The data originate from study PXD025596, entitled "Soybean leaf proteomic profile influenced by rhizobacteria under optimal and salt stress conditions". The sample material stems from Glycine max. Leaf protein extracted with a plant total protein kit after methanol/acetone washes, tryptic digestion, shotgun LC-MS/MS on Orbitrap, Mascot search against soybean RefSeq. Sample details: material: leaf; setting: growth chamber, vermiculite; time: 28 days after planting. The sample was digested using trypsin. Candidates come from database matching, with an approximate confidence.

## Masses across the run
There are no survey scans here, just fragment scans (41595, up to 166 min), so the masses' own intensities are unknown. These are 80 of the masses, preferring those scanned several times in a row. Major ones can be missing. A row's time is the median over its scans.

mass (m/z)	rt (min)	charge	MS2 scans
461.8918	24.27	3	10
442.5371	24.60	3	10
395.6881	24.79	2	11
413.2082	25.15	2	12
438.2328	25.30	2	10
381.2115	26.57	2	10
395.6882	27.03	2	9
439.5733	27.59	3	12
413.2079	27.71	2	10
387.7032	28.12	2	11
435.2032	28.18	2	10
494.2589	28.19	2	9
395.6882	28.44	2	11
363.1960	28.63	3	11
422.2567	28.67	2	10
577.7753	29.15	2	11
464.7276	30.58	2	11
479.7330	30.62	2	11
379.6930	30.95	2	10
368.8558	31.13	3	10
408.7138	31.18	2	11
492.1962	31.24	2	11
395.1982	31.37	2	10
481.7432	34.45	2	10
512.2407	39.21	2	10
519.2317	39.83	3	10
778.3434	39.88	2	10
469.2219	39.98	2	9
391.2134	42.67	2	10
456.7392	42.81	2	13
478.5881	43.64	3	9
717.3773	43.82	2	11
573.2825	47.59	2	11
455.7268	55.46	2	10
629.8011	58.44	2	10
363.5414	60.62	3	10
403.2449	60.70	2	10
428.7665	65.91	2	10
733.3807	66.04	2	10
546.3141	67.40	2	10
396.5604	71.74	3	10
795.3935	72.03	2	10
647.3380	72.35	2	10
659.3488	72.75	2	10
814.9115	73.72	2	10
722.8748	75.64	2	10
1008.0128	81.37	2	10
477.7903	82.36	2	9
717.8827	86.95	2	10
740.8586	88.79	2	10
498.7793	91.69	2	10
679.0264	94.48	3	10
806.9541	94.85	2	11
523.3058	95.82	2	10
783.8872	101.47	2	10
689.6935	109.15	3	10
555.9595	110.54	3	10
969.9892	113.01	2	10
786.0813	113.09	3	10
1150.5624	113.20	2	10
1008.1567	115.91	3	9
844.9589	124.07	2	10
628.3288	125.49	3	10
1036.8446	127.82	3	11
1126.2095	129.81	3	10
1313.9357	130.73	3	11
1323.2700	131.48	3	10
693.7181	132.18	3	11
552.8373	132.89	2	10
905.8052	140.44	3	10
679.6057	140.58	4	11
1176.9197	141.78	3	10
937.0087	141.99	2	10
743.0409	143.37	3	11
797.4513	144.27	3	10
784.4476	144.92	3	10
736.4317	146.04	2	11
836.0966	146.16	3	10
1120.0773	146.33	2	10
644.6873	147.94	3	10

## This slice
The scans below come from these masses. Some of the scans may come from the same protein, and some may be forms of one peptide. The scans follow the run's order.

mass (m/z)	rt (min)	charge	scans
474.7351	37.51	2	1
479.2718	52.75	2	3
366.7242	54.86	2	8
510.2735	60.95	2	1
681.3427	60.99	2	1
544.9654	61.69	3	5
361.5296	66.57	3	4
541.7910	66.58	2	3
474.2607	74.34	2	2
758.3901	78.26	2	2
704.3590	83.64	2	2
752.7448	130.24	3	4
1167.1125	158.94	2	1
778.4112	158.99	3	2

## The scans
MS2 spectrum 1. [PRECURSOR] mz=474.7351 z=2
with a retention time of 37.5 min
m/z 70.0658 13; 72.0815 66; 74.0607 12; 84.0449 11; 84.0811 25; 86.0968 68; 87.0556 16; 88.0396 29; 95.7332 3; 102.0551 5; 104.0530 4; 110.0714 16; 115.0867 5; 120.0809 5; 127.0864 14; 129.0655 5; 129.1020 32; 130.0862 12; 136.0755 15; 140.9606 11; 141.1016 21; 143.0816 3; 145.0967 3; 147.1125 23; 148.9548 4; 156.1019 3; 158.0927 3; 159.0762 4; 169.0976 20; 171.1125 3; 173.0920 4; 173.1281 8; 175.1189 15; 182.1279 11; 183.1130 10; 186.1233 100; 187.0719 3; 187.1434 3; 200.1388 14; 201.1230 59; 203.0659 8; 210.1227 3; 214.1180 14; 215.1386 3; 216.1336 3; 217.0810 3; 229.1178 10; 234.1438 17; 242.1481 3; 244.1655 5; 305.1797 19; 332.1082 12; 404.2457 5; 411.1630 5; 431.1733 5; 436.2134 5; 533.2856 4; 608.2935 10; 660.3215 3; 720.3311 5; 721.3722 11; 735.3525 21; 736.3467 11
Top candidate: NVSDEVASK
Match confidence: 99%
Peak assignments:
m/z 70.0658 13 "none"; 72.0815 66 "V immonium"; 74.0607 12 "none"; 84.0449 11 "E-H2O immonium"; 84.0811 25 "K-NH3 immonium"; 86.0968 68 "none"; 87.0556 16 "a1"; 88.0396 29 "D immonium"; 95.7332 3 "none"; 102.0551 5 "E immonium"; 104.0530 4 "none"; 110.0714 16 "none"; 115.0867 5 "none"; 120.0809 5 "none"; 127.0864 14 "none"; 129.0655 5 "none"; 129.1020 32 "y1-H2O"; 130.0862 12 "y1-NH3"; 136.0755 15 "none"; 140.9606 11 "none"; 141.1016 21 "none"; 143.0816 3 "none"; 145.0967 3 "none"; 147.1125 23 "y1"; 148.9548 4 "none"; 156.1019 3 "none"; 158.0927 3 "none"; 159.0762 4 "none"; 169.0976 20 "none"; 171.1125 3 "none"; 173.0920 4 "none"; 173.1281 8 "none"; 175.1189 15 "none"; 182.1279 11 "none"; 183.1130 10 "none"; 186.1233 100 "a2"; 187.0719 3 "none"; 187.1434 3 "none"; 200.1388 14 "none"; 201.1230 59 "none"; 203.0659 8 "none"; 210.1227 3 "none"; 214.1180 14 "b2"; 215.1386 3 "none"; 216.1336 3 "y2-H2O"; 217.0810 3 "none"; 229.1178 10 "none"; 234.1438 17 "y2"; 242.1481 3 "none"; 244.1655 5 "none"; 305.1797 19 "y3"; 332.1082 12 "SDE internal"; 404.2457 5 "y4"; 411.1630 5 "none"; 431.1733 5 "VSDE internal"; 436.2134 5 "none"; 533.2856 4 "y5"; 608.2935 10 "none"; 660.3215 3 "none"; 720.3311 5 "none"; 721.3722 11 "none"; 735.3525 21 "y7"; 736.3467 11 "none"

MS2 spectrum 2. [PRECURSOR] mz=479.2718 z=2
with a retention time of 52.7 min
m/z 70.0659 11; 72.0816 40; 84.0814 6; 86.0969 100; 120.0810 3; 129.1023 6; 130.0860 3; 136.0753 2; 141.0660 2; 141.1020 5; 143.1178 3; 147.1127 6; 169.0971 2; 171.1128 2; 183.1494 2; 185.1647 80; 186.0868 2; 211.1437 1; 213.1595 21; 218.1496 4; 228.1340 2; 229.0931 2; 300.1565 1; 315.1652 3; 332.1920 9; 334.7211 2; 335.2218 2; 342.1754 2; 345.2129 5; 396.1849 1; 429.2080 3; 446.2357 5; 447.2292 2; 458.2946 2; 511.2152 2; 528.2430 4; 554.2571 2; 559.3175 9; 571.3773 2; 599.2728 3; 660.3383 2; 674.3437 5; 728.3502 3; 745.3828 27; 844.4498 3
Top candidate: LVADLNNAK
Match confidence: 99%
Peak assignments:
m/z 70.0659 11 "none"; 72.0816 40 "V immonium"; 84.0814 6 "K-NH3 immonium"; 86.0969 100 "L/I immonium"; 120.0810 3 "none"; 129.1023 6 "y1-H2O"; 130.0860 3 "y1-NH3"; 136.0753 2 "none"; 141.0660 2 "none"; 141.1020 5 "none"; 143.1178 3 "VA-CO internal"; 147.1127 6 "y1"; 169.0971 2 "none"; 171.1128 2 "VA internal"; 183.1494 2 "none"; 185.1647 80 "a2"; 186.0868 2 "NA internal"; 211.1437 1 "none"; 213.1595 21 "b2"; 218.1496 4 "y2"; 228.1340 2 "LN internal"; 229.0931 2 "NN internal"; 300.1565 1 "ADL internal"; 315.1652 3 "y3-NH3"; 332.1920 9 "y3"; 334.7211 2 "none"; 335.2218 2 "none"; 342.1754 2 "LNN internal"; 345.2129 5 "none"; 396.1849 1 "none"; 429.2080 3 "y4-NH3"; 446.2357 5 "y4"; 447.2292 2 "none"; 458.2946 2 "none"; 511.2152 2 "none"; 528.2430 4 "none"; 554.2571 2 "none"; 559.3175 9 "y5"; 571.3773 2 "none"; 599.2728 3 "none"; 660.3383 2 "none"; 674.3437 5 "y6"; 728.3502 3 "y7-NH3"; 745.3828 27 "y7"; 844.4498 3 "y8"

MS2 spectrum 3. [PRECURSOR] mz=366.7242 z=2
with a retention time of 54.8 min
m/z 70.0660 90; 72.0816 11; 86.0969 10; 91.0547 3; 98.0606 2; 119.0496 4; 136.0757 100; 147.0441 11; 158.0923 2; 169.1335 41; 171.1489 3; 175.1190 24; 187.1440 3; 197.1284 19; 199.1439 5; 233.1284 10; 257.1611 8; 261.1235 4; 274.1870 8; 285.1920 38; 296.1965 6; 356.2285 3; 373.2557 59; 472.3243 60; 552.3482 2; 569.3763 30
Top candidate: GKVSSVR
Match confidence: 25%
Peak assignments:
m/z 70.0660 90 "none"; 72.0816 11 "V immonium"; 86.0969 10 "none"; 91.0547 3 "none"; 98.0606 2 "none"; 119.0496 4 "none"; 136.0757 100 "none"; 147.0441 11 "none"; 158.0923 2 "y1-NH3"; 169.1335 41 "none"; 171.1489 3 "none"; 175.1190 24 "y1"; 187.1440 3 "none"; 197.1284 19 "none"; 199.1439 5 "none"; 233.1284 10 "none"; 257.1611 8 "y2-NH3"; 261.1235 4 "none"; 274.1870 8 "y2"; 285.1920 38 "b3"; 296.1965 6 "none"; 356.2285 3 "none"; 373.2557 59 "none"; 472.3243 60 "none"; 552.3482 2 "none"; 569.3763 30 "none"

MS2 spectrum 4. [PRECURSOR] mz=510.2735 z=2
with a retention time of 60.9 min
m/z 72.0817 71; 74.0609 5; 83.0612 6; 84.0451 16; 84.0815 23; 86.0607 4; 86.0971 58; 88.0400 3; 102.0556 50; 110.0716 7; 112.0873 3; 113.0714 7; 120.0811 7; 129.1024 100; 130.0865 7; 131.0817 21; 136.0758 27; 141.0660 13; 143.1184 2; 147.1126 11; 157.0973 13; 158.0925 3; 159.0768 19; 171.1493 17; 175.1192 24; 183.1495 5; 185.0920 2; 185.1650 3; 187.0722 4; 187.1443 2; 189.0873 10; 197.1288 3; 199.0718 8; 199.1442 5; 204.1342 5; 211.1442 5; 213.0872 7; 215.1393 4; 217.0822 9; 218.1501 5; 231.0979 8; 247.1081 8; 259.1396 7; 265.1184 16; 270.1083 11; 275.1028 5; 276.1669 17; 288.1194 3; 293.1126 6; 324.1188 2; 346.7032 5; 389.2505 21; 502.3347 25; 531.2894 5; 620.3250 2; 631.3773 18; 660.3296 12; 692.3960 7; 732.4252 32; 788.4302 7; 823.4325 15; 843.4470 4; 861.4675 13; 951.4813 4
Top candidate: ASETELLTR
Match confidence: 99%
Peak assignments:
m/z 72.0817 71 "none"; 74.0609 5 "T immonium"; 83.0612 6 "none"; 84.0451 16 "E-H2O immonium"; 84.0815 23 "none"; 86.0607 4 "none"; 86.0971 58 "L/I immonium"; 88.0400 3 "none"; 102.0556 50 "E immonium"; 110.0716 7 "none"; 112.0873 3 "R-NH3 immonium"; 113.0714 7 "none"; 120.0811 7 "none"; 129.1024 100 "none"; 130.0865 7 "none"; 131.0817 21 "a2"; 136.0758 27 "none"; 141.0660 13 "b2-H2O"; 143.1184 2 "none"; 147.1126 11 "none"; 157.0973 13 "none"; 158.0925 3 "y1-NH3"; 159.0768 19 "b2"; 171.1493 17 "none"; 175.1192 24 "y1"; 183.1495 5 "none"; 185.0920 2 "none"; 185.1650 3 "none"; 187.0722 4 "none"; 187.1443 2 "none"; 189.0873 10 "none"; 197.1288 3 "none"; 199.0718 8 "none"; 199.1442 5 "none"; 204.1342 5 "none"; 211.1442 5 "none"; 213.0872 7 "none"; 215.1393 4 "none"; 217.0822 9 "none"; 218.1501 5 "none"; 231.0979 8 "none"; 247.1081 8 "none"; 259.1396 7 "y2-NH3"; 265.1184 16 "none"; 270.1083 11 "b3-H2O"; 275.1028 5 "none"; 276.1669 17 "y2"; 288.1194 3 "b3"; 293.1126 6 "none"; 324.1188 2 "none"; 346.7032 5 "none"; 389.2505 21 "y3"; 502.3347 25 "y4"; 531.2894 5 "none"; 620.3250 2 "none"; 631.3773 18 "y5"; 660.3296 12 "none"; 692.3960 7 "none"; 732.4252 32 "y6"; 788.4302 7 "none"; 823.4325 15 "none"; 843.4470 4 "none"; 861.4675 13 "y7"; 951.4813 4 "none"

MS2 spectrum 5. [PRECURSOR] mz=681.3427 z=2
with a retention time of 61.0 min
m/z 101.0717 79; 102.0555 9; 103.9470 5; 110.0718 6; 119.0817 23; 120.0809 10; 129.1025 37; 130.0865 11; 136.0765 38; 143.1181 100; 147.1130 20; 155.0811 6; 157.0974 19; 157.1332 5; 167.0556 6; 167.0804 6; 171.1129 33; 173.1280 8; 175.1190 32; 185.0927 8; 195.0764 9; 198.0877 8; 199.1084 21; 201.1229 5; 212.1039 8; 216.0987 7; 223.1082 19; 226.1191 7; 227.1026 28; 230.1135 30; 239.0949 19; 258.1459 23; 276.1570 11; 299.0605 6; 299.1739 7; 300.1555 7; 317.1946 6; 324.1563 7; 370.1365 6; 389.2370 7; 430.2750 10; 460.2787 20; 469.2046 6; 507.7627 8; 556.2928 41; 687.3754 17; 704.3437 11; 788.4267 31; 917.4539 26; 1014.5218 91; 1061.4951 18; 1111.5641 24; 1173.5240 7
Top candidate: YSPPETQEIAAR
Match confidence: 90%
Peak assignments:
m/z 101.0717 79 "Q immonium"; 102.0555 9 "E immonium"; 103.9470 5 "none"; 110.0718 6 "none"; 119.0817 23 "none"; 120.0809 10 "none"; 129.1025 37 "none"; 130.0865 11 "none"; 136.0765 38 "Y immonium"; 143.1181 100 "none"; 147.1130 20 "none"; 155.0811 6 "none"; 157.0974 19 "none"; 157.1332 5 "none"; 167.0556 6 "none"; 167.0804 6 "none"; 171.1129 33 "none"; 173.1280 8 "none"; 175.1190 32 "y1"; 185.0927 8 "none"; 195.0764 9 "none"; 198.0877 8 "none"; 199.1084 21 "none"; 201.1229 5 "none"; 212.1039 8 "none"; 216.0987 7 "none"; 223.1082 19 "a2"; 226.1191 7 "none"; 227.1026 28 "none"; 230.1135 30 "none"; 239.0949 19 "none"; 258.1459 23 "none"; 276.1570 11 "none"; 299.0605 6 "none"; 299.1739 7 "none"; 300.1555 7 "none"; 317.1946 6 "y3"; 324.1563 7 "PPE internal"; 370.1365 6 "none"; 389.2370 7 "none"; 430.2750 10 "y4"; 460.2787 20 "none"; 469.2046 6 "none"; 507.7627 8 "y9++"; 556.2928 41 "y10++"; 687.3754 17 "y6"; 704.3437 11 "none"; 788.4267 31 "y7"; 917.4539 26 "y8"; 1014.5218 91 "y9"; 1061.4951 18 "none"; 1111.5641 24 "y10"; 1173.5240 7 "none"

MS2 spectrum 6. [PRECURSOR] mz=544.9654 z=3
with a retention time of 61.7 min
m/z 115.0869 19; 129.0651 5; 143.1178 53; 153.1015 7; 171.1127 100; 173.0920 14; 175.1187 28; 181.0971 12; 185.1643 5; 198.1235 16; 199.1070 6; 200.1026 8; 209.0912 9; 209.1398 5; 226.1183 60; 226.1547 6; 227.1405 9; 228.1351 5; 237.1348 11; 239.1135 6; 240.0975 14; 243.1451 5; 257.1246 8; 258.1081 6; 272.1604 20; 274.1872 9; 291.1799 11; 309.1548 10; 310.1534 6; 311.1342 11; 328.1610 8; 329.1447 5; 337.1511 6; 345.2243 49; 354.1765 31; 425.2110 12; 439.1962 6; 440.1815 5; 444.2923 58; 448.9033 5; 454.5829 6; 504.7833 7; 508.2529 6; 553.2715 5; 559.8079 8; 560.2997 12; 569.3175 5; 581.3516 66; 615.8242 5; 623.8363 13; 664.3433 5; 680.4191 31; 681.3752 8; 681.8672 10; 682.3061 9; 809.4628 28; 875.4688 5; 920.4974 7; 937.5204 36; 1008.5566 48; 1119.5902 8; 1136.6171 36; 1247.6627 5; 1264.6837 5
Top candidate: VATPQQAQEVHVAVR
Match confidence: 99%
Peak assignments:
m/z 115.0869 19 "none"; 129.0651 5 "none"; 143.1178 53 "a2"; 153.1015 7 "b2-H2O"; 171.1127 100 "b2"; 173.0920 14 "AT internal"; 175.1187 28 "y1"; 181.0971 12 "TP-H2O internal"; 185.1643 5 "none"; 198.1235 16 "PQ-CO internal"; 199.1070 6 "TP internal"; 200.1026 8 "QA internal"; 209.0912 9 "none"; 209.1398 5 "VH-CO internal"; 226.1183 60 "PQ internal"; 226.1547 6 "none"; 227.1405 9 "none"; 228.1351 5 "none"; 237.1348 11 "VH internal"; 239.1135 6 "none"; 240.0975 14 "QE-H2O internal"; 243.1451 5 "none"; 257.1246 8 "QQ internal"; 258.1081 6 "QE internal"; 272.1604 20 "b3"; 274.1872 9 "y2"; 291.1799 11 "y5++"; 309.1548 10 "none"; 310.1534 6 "none"; 311.1342 11 "AQE-H2O internal"; 328.1610 8 "QQA internal"; 329.1447 5 "AQE internal"; 337.1511 6 "none"; 345.2243 49 "y3"; 354.1765 31 "PQQ internal"; 425.2110 12 "PQQA internal"; 439.1962 6 "none"; 440.1815 5 "none"; 444.2923 58 "y4"; 448.9033 5 "none"; 454.5829 6 "y12+++"; 504.7833 7 "y9++"; 508.2529 6 "none"; 553.2715 5 "PQQAQ internal"; 559.8079 8 "y10-H2O++"; 560.2997 12 "y10-NH3++"; 569.3175 5 "none"; 581.3516 66 "y5"; 615.8242 5 "none"; 623.8363 13 "y11-H2O++"; 664.3433 5 "none"; 680.4191 31 "y6"; 681.3752 8 "none"; 681.8672 10 "none"; 682.3061 9 "none"; 809.4628 28 "y7"; 875.4688 5 "none"; 920.4974 7 "y8-NH3"; 937.5204 36 "y8"; 1008.5566 48 "y9"; 1119.5902 8 "y10-NH3"; 1136.6171 36 "y10"; 1247.6627 5 "none"; 1264.6837 5 "y11"

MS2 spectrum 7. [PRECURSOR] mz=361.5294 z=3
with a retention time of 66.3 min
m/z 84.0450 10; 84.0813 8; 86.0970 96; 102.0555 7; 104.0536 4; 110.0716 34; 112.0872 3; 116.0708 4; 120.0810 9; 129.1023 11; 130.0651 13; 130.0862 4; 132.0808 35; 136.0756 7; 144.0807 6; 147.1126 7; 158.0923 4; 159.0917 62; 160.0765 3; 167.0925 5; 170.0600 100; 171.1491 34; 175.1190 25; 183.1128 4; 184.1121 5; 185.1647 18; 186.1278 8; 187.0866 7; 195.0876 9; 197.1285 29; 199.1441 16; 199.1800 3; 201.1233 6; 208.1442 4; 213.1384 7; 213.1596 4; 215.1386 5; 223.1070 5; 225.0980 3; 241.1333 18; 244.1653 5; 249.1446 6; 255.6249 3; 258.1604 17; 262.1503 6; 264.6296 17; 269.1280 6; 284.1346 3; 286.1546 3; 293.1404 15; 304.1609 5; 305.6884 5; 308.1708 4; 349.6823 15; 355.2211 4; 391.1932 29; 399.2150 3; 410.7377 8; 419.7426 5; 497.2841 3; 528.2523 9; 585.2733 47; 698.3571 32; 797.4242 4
Top candidate: WVVLGHSER
Match confidence: 99%
Peak assignments:
m/z 84.0450 10 "E-H2O immonium"; 84.0813 8 "none"; 86.0970 96 "L/I immonium"; 102.0555 7 "E immonium"; 104.0536 4 "none"; 110.0716 34 "H immonium"; 112.0872 3 "R-NH3 immonium"; 116.0708 4 "none"; 120.0810 9 "none"; 129.1023 11 "none"; 130.0651 13 "none"; 130.0862 4 "none"; 132.0808 35 "none"; 136.0756 7 "none"; 144.0807 6 "none"; 147.1126 7 "none"; 158.0923 4 "y1-NH3"; 159.0917 62 "W immonium"; 160.0765 3 "none"; 167.0925 5 "GH-CO internal"; 170.0600 100 "none"; 171.1491 34 "VV-CO internal"; 175.1190 25 "y1"; 183.1128 4 "none"; 184.1121 5 "none"; 185.1647 18 "VL-CO internal"; 186.1278 8 "none"; 187.0866 7 "none"; 195.0876 9 "GH internal"; 197.1285 29 "none"; 199.1441 16 "VV internal"; 199.1800 3 "none"; 201.1233 6 "none"; 208.1442 4 "none"; 213.1384 7 "none"; 213.1596 4 "VL internal"; 215.1386 5 "none"; 223.1070 5 "none"; 225.0980 3 "HS internal"; 241.1333 18 "none"; 244.1653 5 "none"; 249.1446 6 "none"; 255.6249 3 "y4-H2O++"; 258.1604 17 "a2"; 262.1503 6 "none"; 264.6296 17 "y4++"; 269.1280 6 "none"; 284.1346 3 "y5-H2O++"; 286.1546 3 "b2"; 293.1404 15 "y5++"; 304.1609 5 "y2"; 305.6884 5 "none"; 308.1708 4 "LGH internal"; 349.6823 15 "y6++"; 355.2211 4 "none"; 391.1932 29 "y3"; 399.2150 3 "y7++"; 410.7377 8 "none"; 419.7426 5 "none"; 497.2841 3 "none"; 528.2523 9 "y4"; 585.2733 47 "y5"; 698.3571 32 "y6"; 797.4242 4 "y7"

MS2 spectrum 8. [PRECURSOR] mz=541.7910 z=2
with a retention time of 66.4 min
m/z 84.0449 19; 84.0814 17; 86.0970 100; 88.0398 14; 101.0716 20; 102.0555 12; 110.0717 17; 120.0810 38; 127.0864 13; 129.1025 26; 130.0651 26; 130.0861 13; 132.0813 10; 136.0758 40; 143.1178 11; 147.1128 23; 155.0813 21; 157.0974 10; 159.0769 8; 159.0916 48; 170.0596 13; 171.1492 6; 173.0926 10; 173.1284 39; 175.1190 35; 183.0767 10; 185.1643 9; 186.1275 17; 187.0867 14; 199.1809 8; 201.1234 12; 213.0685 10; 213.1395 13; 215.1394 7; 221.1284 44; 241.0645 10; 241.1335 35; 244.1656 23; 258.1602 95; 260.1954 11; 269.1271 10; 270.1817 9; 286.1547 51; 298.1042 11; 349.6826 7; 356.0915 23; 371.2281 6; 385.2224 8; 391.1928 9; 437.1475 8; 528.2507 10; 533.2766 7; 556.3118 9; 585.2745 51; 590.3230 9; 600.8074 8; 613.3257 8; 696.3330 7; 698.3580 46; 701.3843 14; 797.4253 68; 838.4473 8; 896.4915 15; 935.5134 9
The same neutral mass as scan 7, at another charge and at about the same time. Recurring here: that scan's b2, y1, y3, y4, y5, y6, y6++ and y7.
Top candidate: WVVLGHSER
Match confidence: 99%
Peak assignments:
m/z 84.0449 19 "E-H2O immonium"; 84.0814 17 "none"; 86.0970 100 "L/I immonium"; 88.0398 14 "none"; 101.0716 20 "none"; 102.0555 12 "E immonium"; 110.0717 17 "H immonium"; 120.0810 38 "none"; 127.0864 13 "none"; 129.1025 26 "none"; 130.0651 26 "none"; 130.0861 13 "none"; 132.0813 10 "none"; 136.0758 40 "none"; 143.1178 11 "none"; 147.1128 23 "none"; 155.0813 21 "none"; 157.0974 10 "none"; 159.0769 8 "none"; 159.0916 48 "W immonium"; 170.0596 13 "none"; 171.1492 6 "none"; 173.0926 10 "none"; 173.1284 39 "none"; 175.1190 35 "y1"; 183.0767 10 "none"; 185.1643 9 "none"; 186.1275 17 "none"; 187.0867 14 "none"; 199.1809 8 "none"; 201.1234 12 "none"; 213.0685 10 "none"; 213.1395 13 "none"; 215.1394 7 "none"; 221.1284 44 "none"; 241.0645 10 "none"; 241.1335 35 "none"; 244.1656 23 "none"; 258.1602 95 "a2"; 260.1954 11 "none"; 269.1271 10 "none"; 270.1817 9 "VLG internal"; 286.1547 51 "b2"; 298.1042 11 "none"; 349.6826 7 "y6++"; 356.0915 23 "none"; 371.2281 6 "none"; 385.2224 8 "b3"; 391.1928 9 "y3"; 437.1475 8 "none"; 528.2507 10 "y4"; 533.2766 7 "precursor-NH3++"; 556.3118 9 "none"; 585.2745 51 "y5"; 590.3230 9 "none"; 600.8074 8 "none"; 613.3257 8 "none"; 696.3330 7 "none"; 698.3580 46 "y6"; 701.3843 14 "none"; 797.4253 68 "y7"; 838.4473 8 "none"; 896.4915 15 "y8"; 935.5134 9 "none"

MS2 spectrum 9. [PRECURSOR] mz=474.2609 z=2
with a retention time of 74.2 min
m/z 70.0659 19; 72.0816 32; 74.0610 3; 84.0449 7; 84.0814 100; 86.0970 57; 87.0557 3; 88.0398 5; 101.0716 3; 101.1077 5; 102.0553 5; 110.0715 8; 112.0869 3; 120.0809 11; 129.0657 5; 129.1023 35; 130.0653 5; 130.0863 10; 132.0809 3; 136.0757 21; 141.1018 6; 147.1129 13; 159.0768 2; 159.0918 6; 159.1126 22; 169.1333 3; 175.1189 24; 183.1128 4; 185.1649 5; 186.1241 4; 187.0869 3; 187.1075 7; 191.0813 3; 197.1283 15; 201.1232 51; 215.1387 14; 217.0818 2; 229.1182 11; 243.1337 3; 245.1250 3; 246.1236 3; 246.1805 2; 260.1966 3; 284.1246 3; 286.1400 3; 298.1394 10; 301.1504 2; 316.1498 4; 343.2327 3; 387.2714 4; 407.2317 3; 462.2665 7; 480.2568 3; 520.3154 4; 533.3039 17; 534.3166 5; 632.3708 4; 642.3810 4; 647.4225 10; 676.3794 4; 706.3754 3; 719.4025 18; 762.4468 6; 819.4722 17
Top candidate: DLSVASLSR
Match confidence: 99%
Peak assignments:
m/z 70.0659 19 "none"; 72.0816 32 "V immonium"; 74.0610 3 "none"; 84.0449 7 "none"; 84.0814 100 "none"; 86.0970 57 "L/I immonium"; 87.0557 3 "none"; 88.0398 5 "a1"; 101.0716 3 "none"; 101.1077 5 "none"; 102.0553 5 "none"; 110.0715 8 "none"; 112.0869 3 "R-NH3 immonium"; 120.0809 11 "none"; 129.0657 5 "none"; 129.1023 35 "none"; 130.0653 5 "none"; 130.0863 10 "none"; 132.0809 3 "none"; 136.0757 21 "none"; 141.1018 6 "none"; 147.1129 13 "none"; 159.0768 2 "none"; 159.0918 6 "none"; 159.1126 22 "none"; 169.1333 3 "none"; 175.1189 24 "y1"; 183.1128 4 "none"; 185.1649 5 "none"; 186.1241 4 "none"; 187.0869 3 "none"; 187.1075 7 "none"; 191.0813 3 "none"; 197.1283 15 "none"; 201.1232 51 "a2"; 215.1387 14 "none"; 217.0818 2 "none"; 229.1182 11 "b2"; 243.1337 3 "none"; 245.1250 3 "y2-NH3"; 246.1236 3 "none"; 246.1805 2 "none"; 260.1966 3 "none"; 284.1246 3 "none"; 286.1400 3 "none"; 298.1394 10 "b3-H2O"; 301.1504 2 "none"; 316.1498 4 "b3"; 343.2327 3 "none"; 387.2714 4 "none"; 407.2317 3 "none"; 462.2665 7 "y4"; 480.2568 3 "none"; 520.3154 4 "none"; 533.3039 17 "y5"; 534.3166 5 "none"; 632.3708 4 "y6"; 642.3810 4 "none"; 647.4225 10 "none"; 676.3794 4 "none"; 706.3754 3 "none"; 719.4025 18 "y7"; 762.4468 6 "none"; 819.4722 17 "none"
Likely also present: KGDLFLVR, charge 2, m/z 474.29; its peaks: b2 186.1241, b3 301.1504, y3 387.2714, y5 647.4225, y6 762.4468, y7 819.4722

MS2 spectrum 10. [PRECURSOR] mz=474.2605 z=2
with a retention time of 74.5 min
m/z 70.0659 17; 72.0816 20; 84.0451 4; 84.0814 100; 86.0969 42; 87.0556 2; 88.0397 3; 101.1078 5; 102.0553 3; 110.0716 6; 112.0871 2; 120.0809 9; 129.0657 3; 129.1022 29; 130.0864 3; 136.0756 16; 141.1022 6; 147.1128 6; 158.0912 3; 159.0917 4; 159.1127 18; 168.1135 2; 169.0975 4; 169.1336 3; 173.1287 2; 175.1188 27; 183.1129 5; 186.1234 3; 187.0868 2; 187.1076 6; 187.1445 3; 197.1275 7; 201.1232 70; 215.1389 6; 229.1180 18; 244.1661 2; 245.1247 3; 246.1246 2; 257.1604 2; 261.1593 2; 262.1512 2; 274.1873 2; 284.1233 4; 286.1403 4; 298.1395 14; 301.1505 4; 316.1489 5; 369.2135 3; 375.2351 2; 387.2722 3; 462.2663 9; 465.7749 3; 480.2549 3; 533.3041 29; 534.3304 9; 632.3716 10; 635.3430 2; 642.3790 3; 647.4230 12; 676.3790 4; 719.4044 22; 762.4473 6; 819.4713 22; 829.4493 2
The same precursor as scan 9 and at about the same time. Recurring here: that scan's b2, b3, y1, y4, y5, y6 and y7.
Top candidate: DLSVASLSR
Match confidence: 99%
Peak assignments:
m/z 70.0659 17 "none"; 72.0816 20 "V immonium"; 84.0451 4 "none"; 84.0814 100 "none"; 86.0969 42 "L/I immonium"; 87.0556 2 "none"; 88.0397 3 "a1"; 101.1078 5 "none"; 102.0553 3 "none"; 110.0716 6 "none"; 112.0871 2 "R-NH3 immonium"; 120.0809 9 "none"; 129.0657 3 "none"; 129.1022 29 "none"; 130.0864 3 "none"; 136.0756 16 "none"; 141.1022 6 "none"; 147.1128 6 "none"; 158.0912 3 "y1-NH3"; 159.0917 4 "none"; 159.1127 18 "SV-CO internal"; 168.1135 2 "none"; 169.0975 4 "SV-H2O internal"; 169.1336 3 "none"; 173.1287 2 "none"; 175.1188 27 "y1"; 183.1129 5 "none"; 186.1234 3 "none"; 187.0868 2 "none"; 187.1076 6 "SV internal"; 187.1445 3 "none"; 197.1275 7 "none"; 201.1232 70 "a2"; 215.1389 6 "none"; 229.1180 18 "b2"; 244.1661 2 "none"; 245.1247 3 "y2-NH3"; 246.1246 2 "none"; 257.1604 2 "none"; 261.1593 2 "none"; 262.1512 2 "y2"; 274.1873 2 "none"; 284.1233 4 "none"; 286.1403 4 "none"; 298.1395 14 "b3-H2O"; 301.1505 4 "none"; 316.1489 5 "b3"; 369.2135 3 "none"; 375.2351 2 "y3"; 387.2722 3 "none"; 462.2663 9 "y4"; 465.7749 3 "none"; 480.2549 3 "none"; 533.3041 29 "y5"; 534.3304 9 "none"; 632.3716 10 "y6"; 635.3430 2 "none"; 642.3790 3 "none"; 647.4230 12 "none"; 676.3790 4 "none"; 719.4044 22 "y7"; 762.4473 6 "none"; 819.4713 22 "none"; 829.4493 2 "none"
Likely also present: KGDLFLVR, charge 2, m/z 474.29; its peaks: b2 186.1234, y2 274.1873, b3 301.1505, y3 387.2722, y5 647.4230, y6 762.4473, y7 819.4713

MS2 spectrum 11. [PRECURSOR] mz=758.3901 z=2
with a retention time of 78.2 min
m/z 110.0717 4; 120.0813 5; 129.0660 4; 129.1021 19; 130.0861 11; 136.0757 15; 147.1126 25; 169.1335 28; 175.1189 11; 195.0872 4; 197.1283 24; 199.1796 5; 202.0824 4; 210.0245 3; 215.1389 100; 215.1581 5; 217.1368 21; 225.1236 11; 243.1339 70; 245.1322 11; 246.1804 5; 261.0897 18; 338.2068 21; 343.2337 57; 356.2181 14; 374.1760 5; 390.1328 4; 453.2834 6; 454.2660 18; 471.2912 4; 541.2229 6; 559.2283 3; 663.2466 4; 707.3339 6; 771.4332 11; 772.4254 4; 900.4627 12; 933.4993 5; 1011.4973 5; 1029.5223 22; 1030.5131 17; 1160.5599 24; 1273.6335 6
Top candidate: EILMEESNVQPVK
Match confidence: 99%
Peak assignments:
m/z 110.0717 4 "none"; 120.0813 5 "none"; 129.0660 4 "none"; 129.1021 19 "y1-H2O"; 130.0861 11 "y1-NH3"; 136.0757 15 "none"; 147.1126 25 "y1"; 169.1335 28 "PV-CO internal"; 175.1189 11 "none"; 195.0872 4 "none"; 197.1283 24 "PV internal"; 199.1796 5 "none"; 202.0824 4 "SN internal"; 210.0245 3 "none"; 215.1389 100 "a2"; 215.1581 5 "none"; 217.1368 21 "LM-CO internal"; 225.1236 11 "b2-H2O"; 243.1339 70 "b2"; 245.1322 11 "LM internal"; 246.1804 5 "y2"; 261.0897 18 "ME internal"; 338.2068 21 "b3-H2O"; 343.2337 57 "y3"; 356.2181 14 "b3"; 374.1760 5 "LME internal"; 390.1328 4 "MEE internal"; 453.2834 6 "y4-H2O"; 454.2660 18 "y4-NH3"; 471.2912 4 "y4"; 541.2229 6 "none"; 559.2283 3 "none"; 663.2466 4 "none"; 707.3339 6 "none"; 771.4332 11 "y7"; 772.4254 4 "none"; 900.4627 12 "none"; 933.4993 5 "none"; 1011.4973 5 "y9-H2O"; 1029.5223 22 "y9"; 1030.5131 17 "none"; 1160.5599 24 "y10"; 1273.6335 6 "y11"

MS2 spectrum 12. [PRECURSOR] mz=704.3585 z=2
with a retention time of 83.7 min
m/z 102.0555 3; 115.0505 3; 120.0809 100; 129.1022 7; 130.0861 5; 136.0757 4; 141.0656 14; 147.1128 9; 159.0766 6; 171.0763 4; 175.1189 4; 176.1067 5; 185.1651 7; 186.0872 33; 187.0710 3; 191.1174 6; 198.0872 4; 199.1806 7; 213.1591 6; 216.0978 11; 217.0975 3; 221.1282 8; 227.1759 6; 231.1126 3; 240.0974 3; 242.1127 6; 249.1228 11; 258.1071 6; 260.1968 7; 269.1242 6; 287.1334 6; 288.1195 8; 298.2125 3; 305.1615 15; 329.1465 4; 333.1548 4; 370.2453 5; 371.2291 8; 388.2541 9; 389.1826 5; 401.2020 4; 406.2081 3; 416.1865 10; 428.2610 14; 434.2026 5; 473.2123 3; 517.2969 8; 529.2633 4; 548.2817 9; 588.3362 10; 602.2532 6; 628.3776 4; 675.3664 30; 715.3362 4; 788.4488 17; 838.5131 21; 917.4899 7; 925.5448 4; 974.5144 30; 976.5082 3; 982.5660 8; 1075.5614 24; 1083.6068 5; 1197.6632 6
Top candidate: GGAFTGEISAEQLK
Match confidence: 99%
Peak assignments:
m/z 102.0555 3 "E immonium"; 115.0505 3 "b2"; 120.0809 100 "F immonium"; 129.1022 7 "y1-H2O"; 130.0861 5 "y1-NH3"; 136.0757 4 "none"; 141.0656 14 "TG-H2O internal"; 147.1128 9 "y1"; 159.0766 6 "TG internal"; 171.0763 4 "none"; 175.1189 4 "none"; 176.1067 5 "none"; 185.1651 7 "none"; 186.0872 33 "b3"; 187.0710 3 "GE internal"; 191.1174 6 "none"; 198.0872 4 "none"; 199.1806 7 "none"; 213.1591 6 "none"; 216.0978 11 "none"; 217.0975 3 "none"; 221.1282 8 "FT-CO internal"; 227.1759 6 "none"; 231.1126 3 "FT-H2O internal"; 240.0974 3 "EQ-H2O internal"; 242.1127 6 "none"; 249.1228 11 "FT internal"; 258.1071 6 "EQ internal"; 260.1968 7 "y2"; 269.1242 6 "none"; 287.1334 6 "none"; 288.1195 8 "TGE internal"; 298.2125 3 "none"; 305.1615 15 "a4"; 329.1465 4 "AEQ internal"; 333.1548 4 "b4"; 370.2453 5 "y3-H2O"; 371.2291 8 "y3-NH3"; 388.2541 9 "y3"; 389.1826 5 "none"; 401.2020 4 "TGEI internal"; 406.2081 3 "a5"; 416.1865 10 "none"; 428.2610 14 "none"; 434.2026 5 "b5"; 473.2123 3 "b6-H2O"; 517.2969 8 "y4"; 529.2633 4 "none"; 548.2817 9 "none"; 588.3362 10 "y5"; 602.2532 6 "b7-H2O"; 628.3776 4 "none"; 675.3664 30 "y6"; 715.3362 4 "b8-H2O"; 788.4488 17 "y7"; 838.5131 21 "none"; 917.4899 7 "y8"; 925.5448 4 "none"; 974.5144 30 "y9"; 976.5082 3 "none"; 982.5660 8 "none"; 1075.5614 24 "y10"; 1083.6068 5 "none"; 1197.6632 6 "none"

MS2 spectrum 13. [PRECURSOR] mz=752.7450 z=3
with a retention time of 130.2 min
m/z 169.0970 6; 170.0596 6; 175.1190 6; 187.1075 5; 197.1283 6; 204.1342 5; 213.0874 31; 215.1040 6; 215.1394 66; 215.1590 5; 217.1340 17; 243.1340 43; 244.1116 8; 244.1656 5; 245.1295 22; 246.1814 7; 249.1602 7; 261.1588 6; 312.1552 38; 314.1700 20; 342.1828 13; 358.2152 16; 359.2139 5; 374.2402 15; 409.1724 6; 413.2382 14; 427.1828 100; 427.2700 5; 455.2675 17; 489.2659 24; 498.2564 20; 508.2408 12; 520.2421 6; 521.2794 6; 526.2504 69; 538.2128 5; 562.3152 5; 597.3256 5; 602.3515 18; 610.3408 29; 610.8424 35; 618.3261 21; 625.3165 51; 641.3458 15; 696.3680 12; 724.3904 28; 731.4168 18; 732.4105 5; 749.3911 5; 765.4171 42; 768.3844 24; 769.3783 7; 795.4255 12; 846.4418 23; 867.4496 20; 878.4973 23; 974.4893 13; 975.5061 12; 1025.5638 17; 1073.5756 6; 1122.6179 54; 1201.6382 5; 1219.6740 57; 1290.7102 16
Top candidate: LEPDVDVVVAPPFLYIDQVK
Match confidence: 99%
Peak assignments:
m/z 169.0970 6 "none"; 170.0596 6 "none"; 175.1190 6 "none"; 187.1075 5 "none"; 197.1283 6 "none"; 204.1342 5 "none"; 213.0874 31 "none"; 215.1040 6 "none"; 215.1394 66 "a2"; 215.1590 5 "none"; 217.1340 17 "none"; 243.1340 43 "b2"; 244.1116 8 "none"; 244.1656 5 "none"; 245.1295 22 "none"; 246.1814 7 "y2"; 249.1602 7 "none"; 261.1588 6 "none"; 312.1552 38 "PDV internal"; 314.1700 20 "VDV internal"; 342.1828 13 "PPF internal"; 358.2152 16 "PFL internal"; 359.2139 5 "none"; 374.2402 15 "y3"; 409.1724 6 "none"; 413.2382 14 "VDVV internal"; 427.1828 100 "PDVD internal"; 427.2700 5 "none"; 455.2675 17 "PPFL internal"; 489.2659 24 "y4"; 498.2564 20 "none"; 508.2408 12 "none"; 520.2421 6 "YIDQ internal"; 521.2794 6 "PFLY internal"; 526.2504 69 "PDVDV internal"; 538.2128 5 "none"; 562.3152 5 "none"; 597.3256 5 "none"; 602.3515 18 "y5"; 610.3408 29 "y10++"; 610.8424 35 "y10++ iso1"; 618.3261 21 "PPFLY internal"; 625.3165 51 "PDVDVV internal"; 641.3458 15 "none"; 696.3680 12 "none"; 724.3904 28 "none"; 731.4168 18 "PPFLYI internal"; 732.4105 5 "none"; 749.3911 5 "PFLYID internal"; 765.4171 42 "y6"; 768.3844 24 "b7"; 769.3783 7 "none"; 795.4255 12 "none"; 846.4418 23 "none"; 867.4496 20 "b8"; 878.4973 23 "y7"; 974.4893 13 "none"; 975.5061 12 "none"; 1025.5638 17 "y8"; 1073.5756 6 "none"; 1122.6179 54 "y9"; 1201.6382 5 "none"; 1219.6740 57 "y10"; 1290.7102 16 "y11"

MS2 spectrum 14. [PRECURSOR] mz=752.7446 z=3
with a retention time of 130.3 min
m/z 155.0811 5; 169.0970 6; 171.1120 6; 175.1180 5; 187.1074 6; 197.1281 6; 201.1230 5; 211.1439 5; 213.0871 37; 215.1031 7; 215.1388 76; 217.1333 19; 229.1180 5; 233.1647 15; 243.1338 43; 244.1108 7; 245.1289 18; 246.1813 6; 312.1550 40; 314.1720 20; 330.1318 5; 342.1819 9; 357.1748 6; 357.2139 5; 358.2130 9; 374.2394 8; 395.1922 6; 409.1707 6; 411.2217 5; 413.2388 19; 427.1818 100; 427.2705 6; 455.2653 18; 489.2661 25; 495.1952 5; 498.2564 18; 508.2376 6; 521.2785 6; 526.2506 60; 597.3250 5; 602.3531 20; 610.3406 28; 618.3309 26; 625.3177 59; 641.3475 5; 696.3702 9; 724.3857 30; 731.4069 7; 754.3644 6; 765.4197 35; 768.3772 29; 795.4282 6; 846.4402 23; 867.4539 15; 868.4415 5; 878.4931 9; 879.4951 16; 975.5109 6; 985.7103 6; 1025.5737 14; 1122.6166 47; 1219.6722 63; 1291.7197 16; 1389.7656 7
The same precursor as scan 13 and at about the same time. The peaks in common include that scan's y4, y5, y6, y7, y8, y9, y10 and y10++.
Top candidate: LEPDVDVVVAPPFLYIDQVK
Match confidence: 99%
Peak assignments:
m/z 155.0811 5 "none"; 169.0970 6 "none"; 171.1120 6 "none"; 175.1180 5 "none"; 187.1074 6 "none"; 197.1281 6 "none"; 201.1230 5 "none"; 211.1439 5 "none"; 213.0871 37 "none"; 215.1031 7 "none"; 215.1388 76 "a2"; 217.1333 19 "none"; 229.1180 5 "none"; 233.1647 15 "none"; 243.1338 43 "b2"; 244.1108 7 "none"; 245.1289 18 "none"; 246.1813 6 "y2"; 312.1550 40 "PDV internal"; 314.1720 20 "VDV internal"; 330.1318 5 "DVD internal"; 342.1819 9 "PPF internal"; 357.1748 6 "IDQ internal"; 357.2139 5 "y3-NH3"; 358.2130 9 "PFL internal"; 374.2394 8 "y3"; 395.1922 6 "none"; 409.1707 6 "none"; 411.2217 5 "none"; 413.2388 19 "VDVV internal"; 427.1818 100 "PDVD internal"; 427.2705 6 "none"; 455.2653 18 "PPFL internal"; 489.2661 25 "y4"; 495.1952 5 "none"; 498.2564 18 "none"; 508.2376 6 "none"; 521.2785 6 "PFLY internal"; 526.2506 60 "PDVDV internal"; 597.3250 5 "none"; 602.3531 20 "y5"; 610.3406 28 "y10++"; 618.3309 26 "PPFLY internal"; 625.3177 59 "PDVDVV internal"; 641.3475 5 "none"; 696.3702 9 "none"; 724.3857 30 "none"; 731.4069 7 "none"; 754.3644 6 "none"; 765.4197 35 "y6"; 768.3772 29 "b7"; 795.4282 6 "none"; 846.4402 23 "none"; 867.4539 15 "b8"; 868.4415 5 "none"; 878.4931 9 "y7"; 879.4951 16 "none"; 975.5109 6 "none"; 985.7103 6 "none"; 1025.5737 14 "y8"; 1122.6166 47 "y9"; 1219.6722 63 "y10"; 1291.7197 16 "none"; 1389.7656 7 "y12"

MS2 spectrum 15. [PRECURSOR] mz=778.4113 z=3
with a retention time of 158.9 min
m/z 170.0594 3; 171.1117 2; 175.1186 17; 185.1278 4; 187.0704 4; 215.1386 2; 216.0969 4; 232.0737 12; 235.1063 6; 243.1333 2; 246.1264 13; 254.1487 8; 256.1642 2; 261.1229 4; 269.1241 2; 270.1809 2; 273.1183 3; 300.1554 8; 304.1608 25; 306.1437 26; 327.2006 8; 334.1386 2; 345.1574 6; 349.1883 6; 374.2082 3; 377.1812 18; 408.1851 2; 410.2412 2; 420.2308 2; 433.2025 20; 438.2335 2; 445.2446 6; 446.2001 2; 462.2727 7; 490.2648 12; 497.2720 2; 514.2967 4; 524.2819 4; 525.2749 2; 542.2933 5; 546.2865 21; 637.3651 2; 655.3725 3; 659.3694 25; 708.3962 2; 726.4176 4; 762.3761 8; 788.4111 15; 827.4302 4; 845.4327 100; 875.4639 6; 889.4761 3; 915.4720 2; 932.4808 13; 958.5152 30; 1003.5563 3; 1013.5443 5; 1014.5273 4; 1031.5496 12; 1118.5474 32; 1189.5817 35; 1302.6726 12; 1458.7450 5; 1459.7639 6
Top candidate: AAYALSQGLGVIAC[Carbamidomethyl]IGELLEER
Match confidence: 99%
Peak assignments:
m/z 170.0594 3 "none"; 171.1117 2 "GL internal"; 175.1186 17 "y1"; 185.1278 4 "AL internal"; 187.0704 4 "GE internal"; 215.1386 2 "EL-CO internal"; 216.0969 4 "SQ internal"; 232.0737 12 "AC[Carbamidomethyl] internal"; 235.1063 6 "AY internal"; 243.1333 2 "EL internal"; 246.1264 13 "none"; 254.1487 8 "none"; 256.1642 2 "none"; 261.1229 4 "none"; 269.1241 2 "none"; 270.1809 2 "LGV internal"; 273.1183 3 "SQG internal"; 300.1554 8 "IGE internal"; 304.1608 25 "y2"; 306.1437 26 "b3"; 327.2006 8 "GLGV internal"; 334.1386 2 "none"; 345.1574 6 "IAC[Carbamidomethyl] internal"; 349.1883 6 "a4"; 374.2082 3 "none"; 377.1812 18 "b4"; 408.1851 2 "none"; 410.2412 2 "none"; 420.2308 2 "none"; 433.2025 20 "y3"; 438.2335 2 "none"; 445.2446 6 "none"; 446.2001 2 "none"; 462.2727 7 "a5"; 490.2648 12 "b5"; 497.2720 2 "none"; 514.2967 4 "none"; 524.2819 4 "none"; 525.2749 2 "none"; 542.2933 5 "none"; 546.2865 21 "y4"; 637.3651 2 "none"; 655.3725 3 "none"; 659.3694 25 "y5"; 708.3962 2 "none"; 726.4176 4 "none"; 762.3761 8 "b8"; 788.4111 15 "y6"; 827.4302 4 "y7-H2O"; 845.4327 100 "y7"; 875.4639 6 "b9"; 889.4761 3 "none"; 915.4720 2 "none"; 932.4808 13 "b10"; 958.5152 30 "y8"; 1003.5563 3 "a11"; 1013.5443 5 "b11-H2O"; 1014.5273 4 "none"; 1031.5496 12 "b11"; 1118.5474 32 "y9"; 1189.5817 35 "y10"; 1302.6726 12 "y11"; 1458.7450 5 "y13"; 1459.7639 6 "none"

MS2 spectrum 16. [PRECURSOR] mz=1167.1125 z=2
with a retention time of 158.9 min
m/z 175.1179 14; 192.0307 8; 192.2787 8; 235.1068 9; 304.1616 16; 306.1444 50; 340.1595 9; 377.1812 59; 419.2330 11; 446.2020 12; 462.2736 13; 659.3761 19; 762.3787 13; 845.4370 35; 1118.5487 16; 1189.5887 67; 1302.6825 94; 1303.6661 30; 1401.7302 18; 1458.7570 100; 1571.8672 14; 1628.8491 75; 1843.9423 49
The same neutral mass as scan 15, in a different charge state and at about the same time. Recurring here: that scan's y1, y2, y5, y7, y9, y10, y11 and y13.
Top candidate: AAYALSQGLGVIAC[Carbamidomethyl]IGELLEER
Match confidence: 99%
Peak assignments:
m/z 175.1179 14 "y1"; 192.0307 8 "none"; 192.2787 8 "none"; 235.1068 9 "AY internal"; 304.1616 16 "y2"; 306.1444 50 "b3"; 340.1595 9 "none"; 377.1812 59 "b4"; 419.2330 11 "none"; 446.2020 12 "none"; 462.2736 13 "none"; 659.3761 19 "y5"; 762.3787 13 "b8"; 845.4370 35 "y7"; 1118.5487 16 "y9"; 1189.5887 67 "y10"; 1302.6825 94 "y11"; 1303.6661 30 "none"; 1401.7302 18 "y12"; 1458.7570 100 "y13"; 1571.8672 14 "y14"; 1628.8491 75 "y15"; 1843.9423 49 "y17"

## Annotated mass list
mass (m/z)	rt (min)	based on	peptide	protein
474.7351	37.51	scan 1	NVSDEVASK	Triosephosphate isomerase, chloroplastic (C6T7V6)
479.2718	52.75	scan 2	LVADLNNAK	Triosephosphate isomerase, chloroplastic (C6T7V6)
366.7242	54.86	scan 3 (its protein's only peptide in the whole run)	GKVSSVR (only a guess)	Protein kinase domain-containing protein (I1M619), if the peptide is right (rests on one peptide)
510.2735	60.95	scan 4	ASETELLTR	NAD(P)-binding domain-containing protein (I1JU43)
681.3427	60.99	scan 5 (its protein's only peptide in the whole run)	YSPPETQEIAAR	adenylate kinase (C6THI7) (rests on one peptide)
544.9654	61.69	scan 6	VATPQQAQEVHVAVR	Triosephosphate isomerase, chloroplastic (C6T7V6)
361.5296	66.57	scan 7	WVVLGHSER	Triosephosphate isomerase, chloroplastic (C6T7V6)
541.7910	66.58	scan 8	WVVLGHSER	Triosephosphate isomerase, chloroplastic (C6T7V6)
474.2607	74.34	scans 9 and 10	DLSVASLSR	NAD(P)-binding domain-containing protein (I1JU43)
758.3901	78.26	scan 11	EILMEESNVQPVK	Serine/threonine-protein phosphatase (I1L2I7)
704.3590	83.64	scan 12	GGAFTGEISAEQLK	Triosephosphate isomerase, chloroplastic (C6T7V6)
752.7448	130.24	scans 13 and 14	LEPDVDVVVAPPFLYIDQVK	Triosephosphate isomerase, chloroplastic (C6T7V6)
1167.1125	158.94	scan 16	AAYALSQGLGVIAC[Carbamidomethyl]IGELLEER	Triosephosphate isomerase, chloroplastic (C6T7V6)
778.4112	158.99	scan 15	AAYALSQGLGVIAC[Carbamidomethyl]IGELLEER	Triosephosphate isomerase, chloroplastic (C6T7V6)

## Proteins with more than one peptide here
- Scans 1, 2, 6, 7, 8, 12, 13, 14, 15 and 16: 7 peptides of Triosephosphate isomerase, chloroplastic (LOC100799358, C6T7V6). These scans cover residues 78-106, 125-138, 144-152, 167-188, 229-243 and 249-257 of its 309 residues.
- Scans 4, 9 and 10: 2 peptides of NAD(P)-binding domain-containing protein (LOC100791278, I1JU43). These scans cover residues 80-88 and 185-193 of its 287 residues.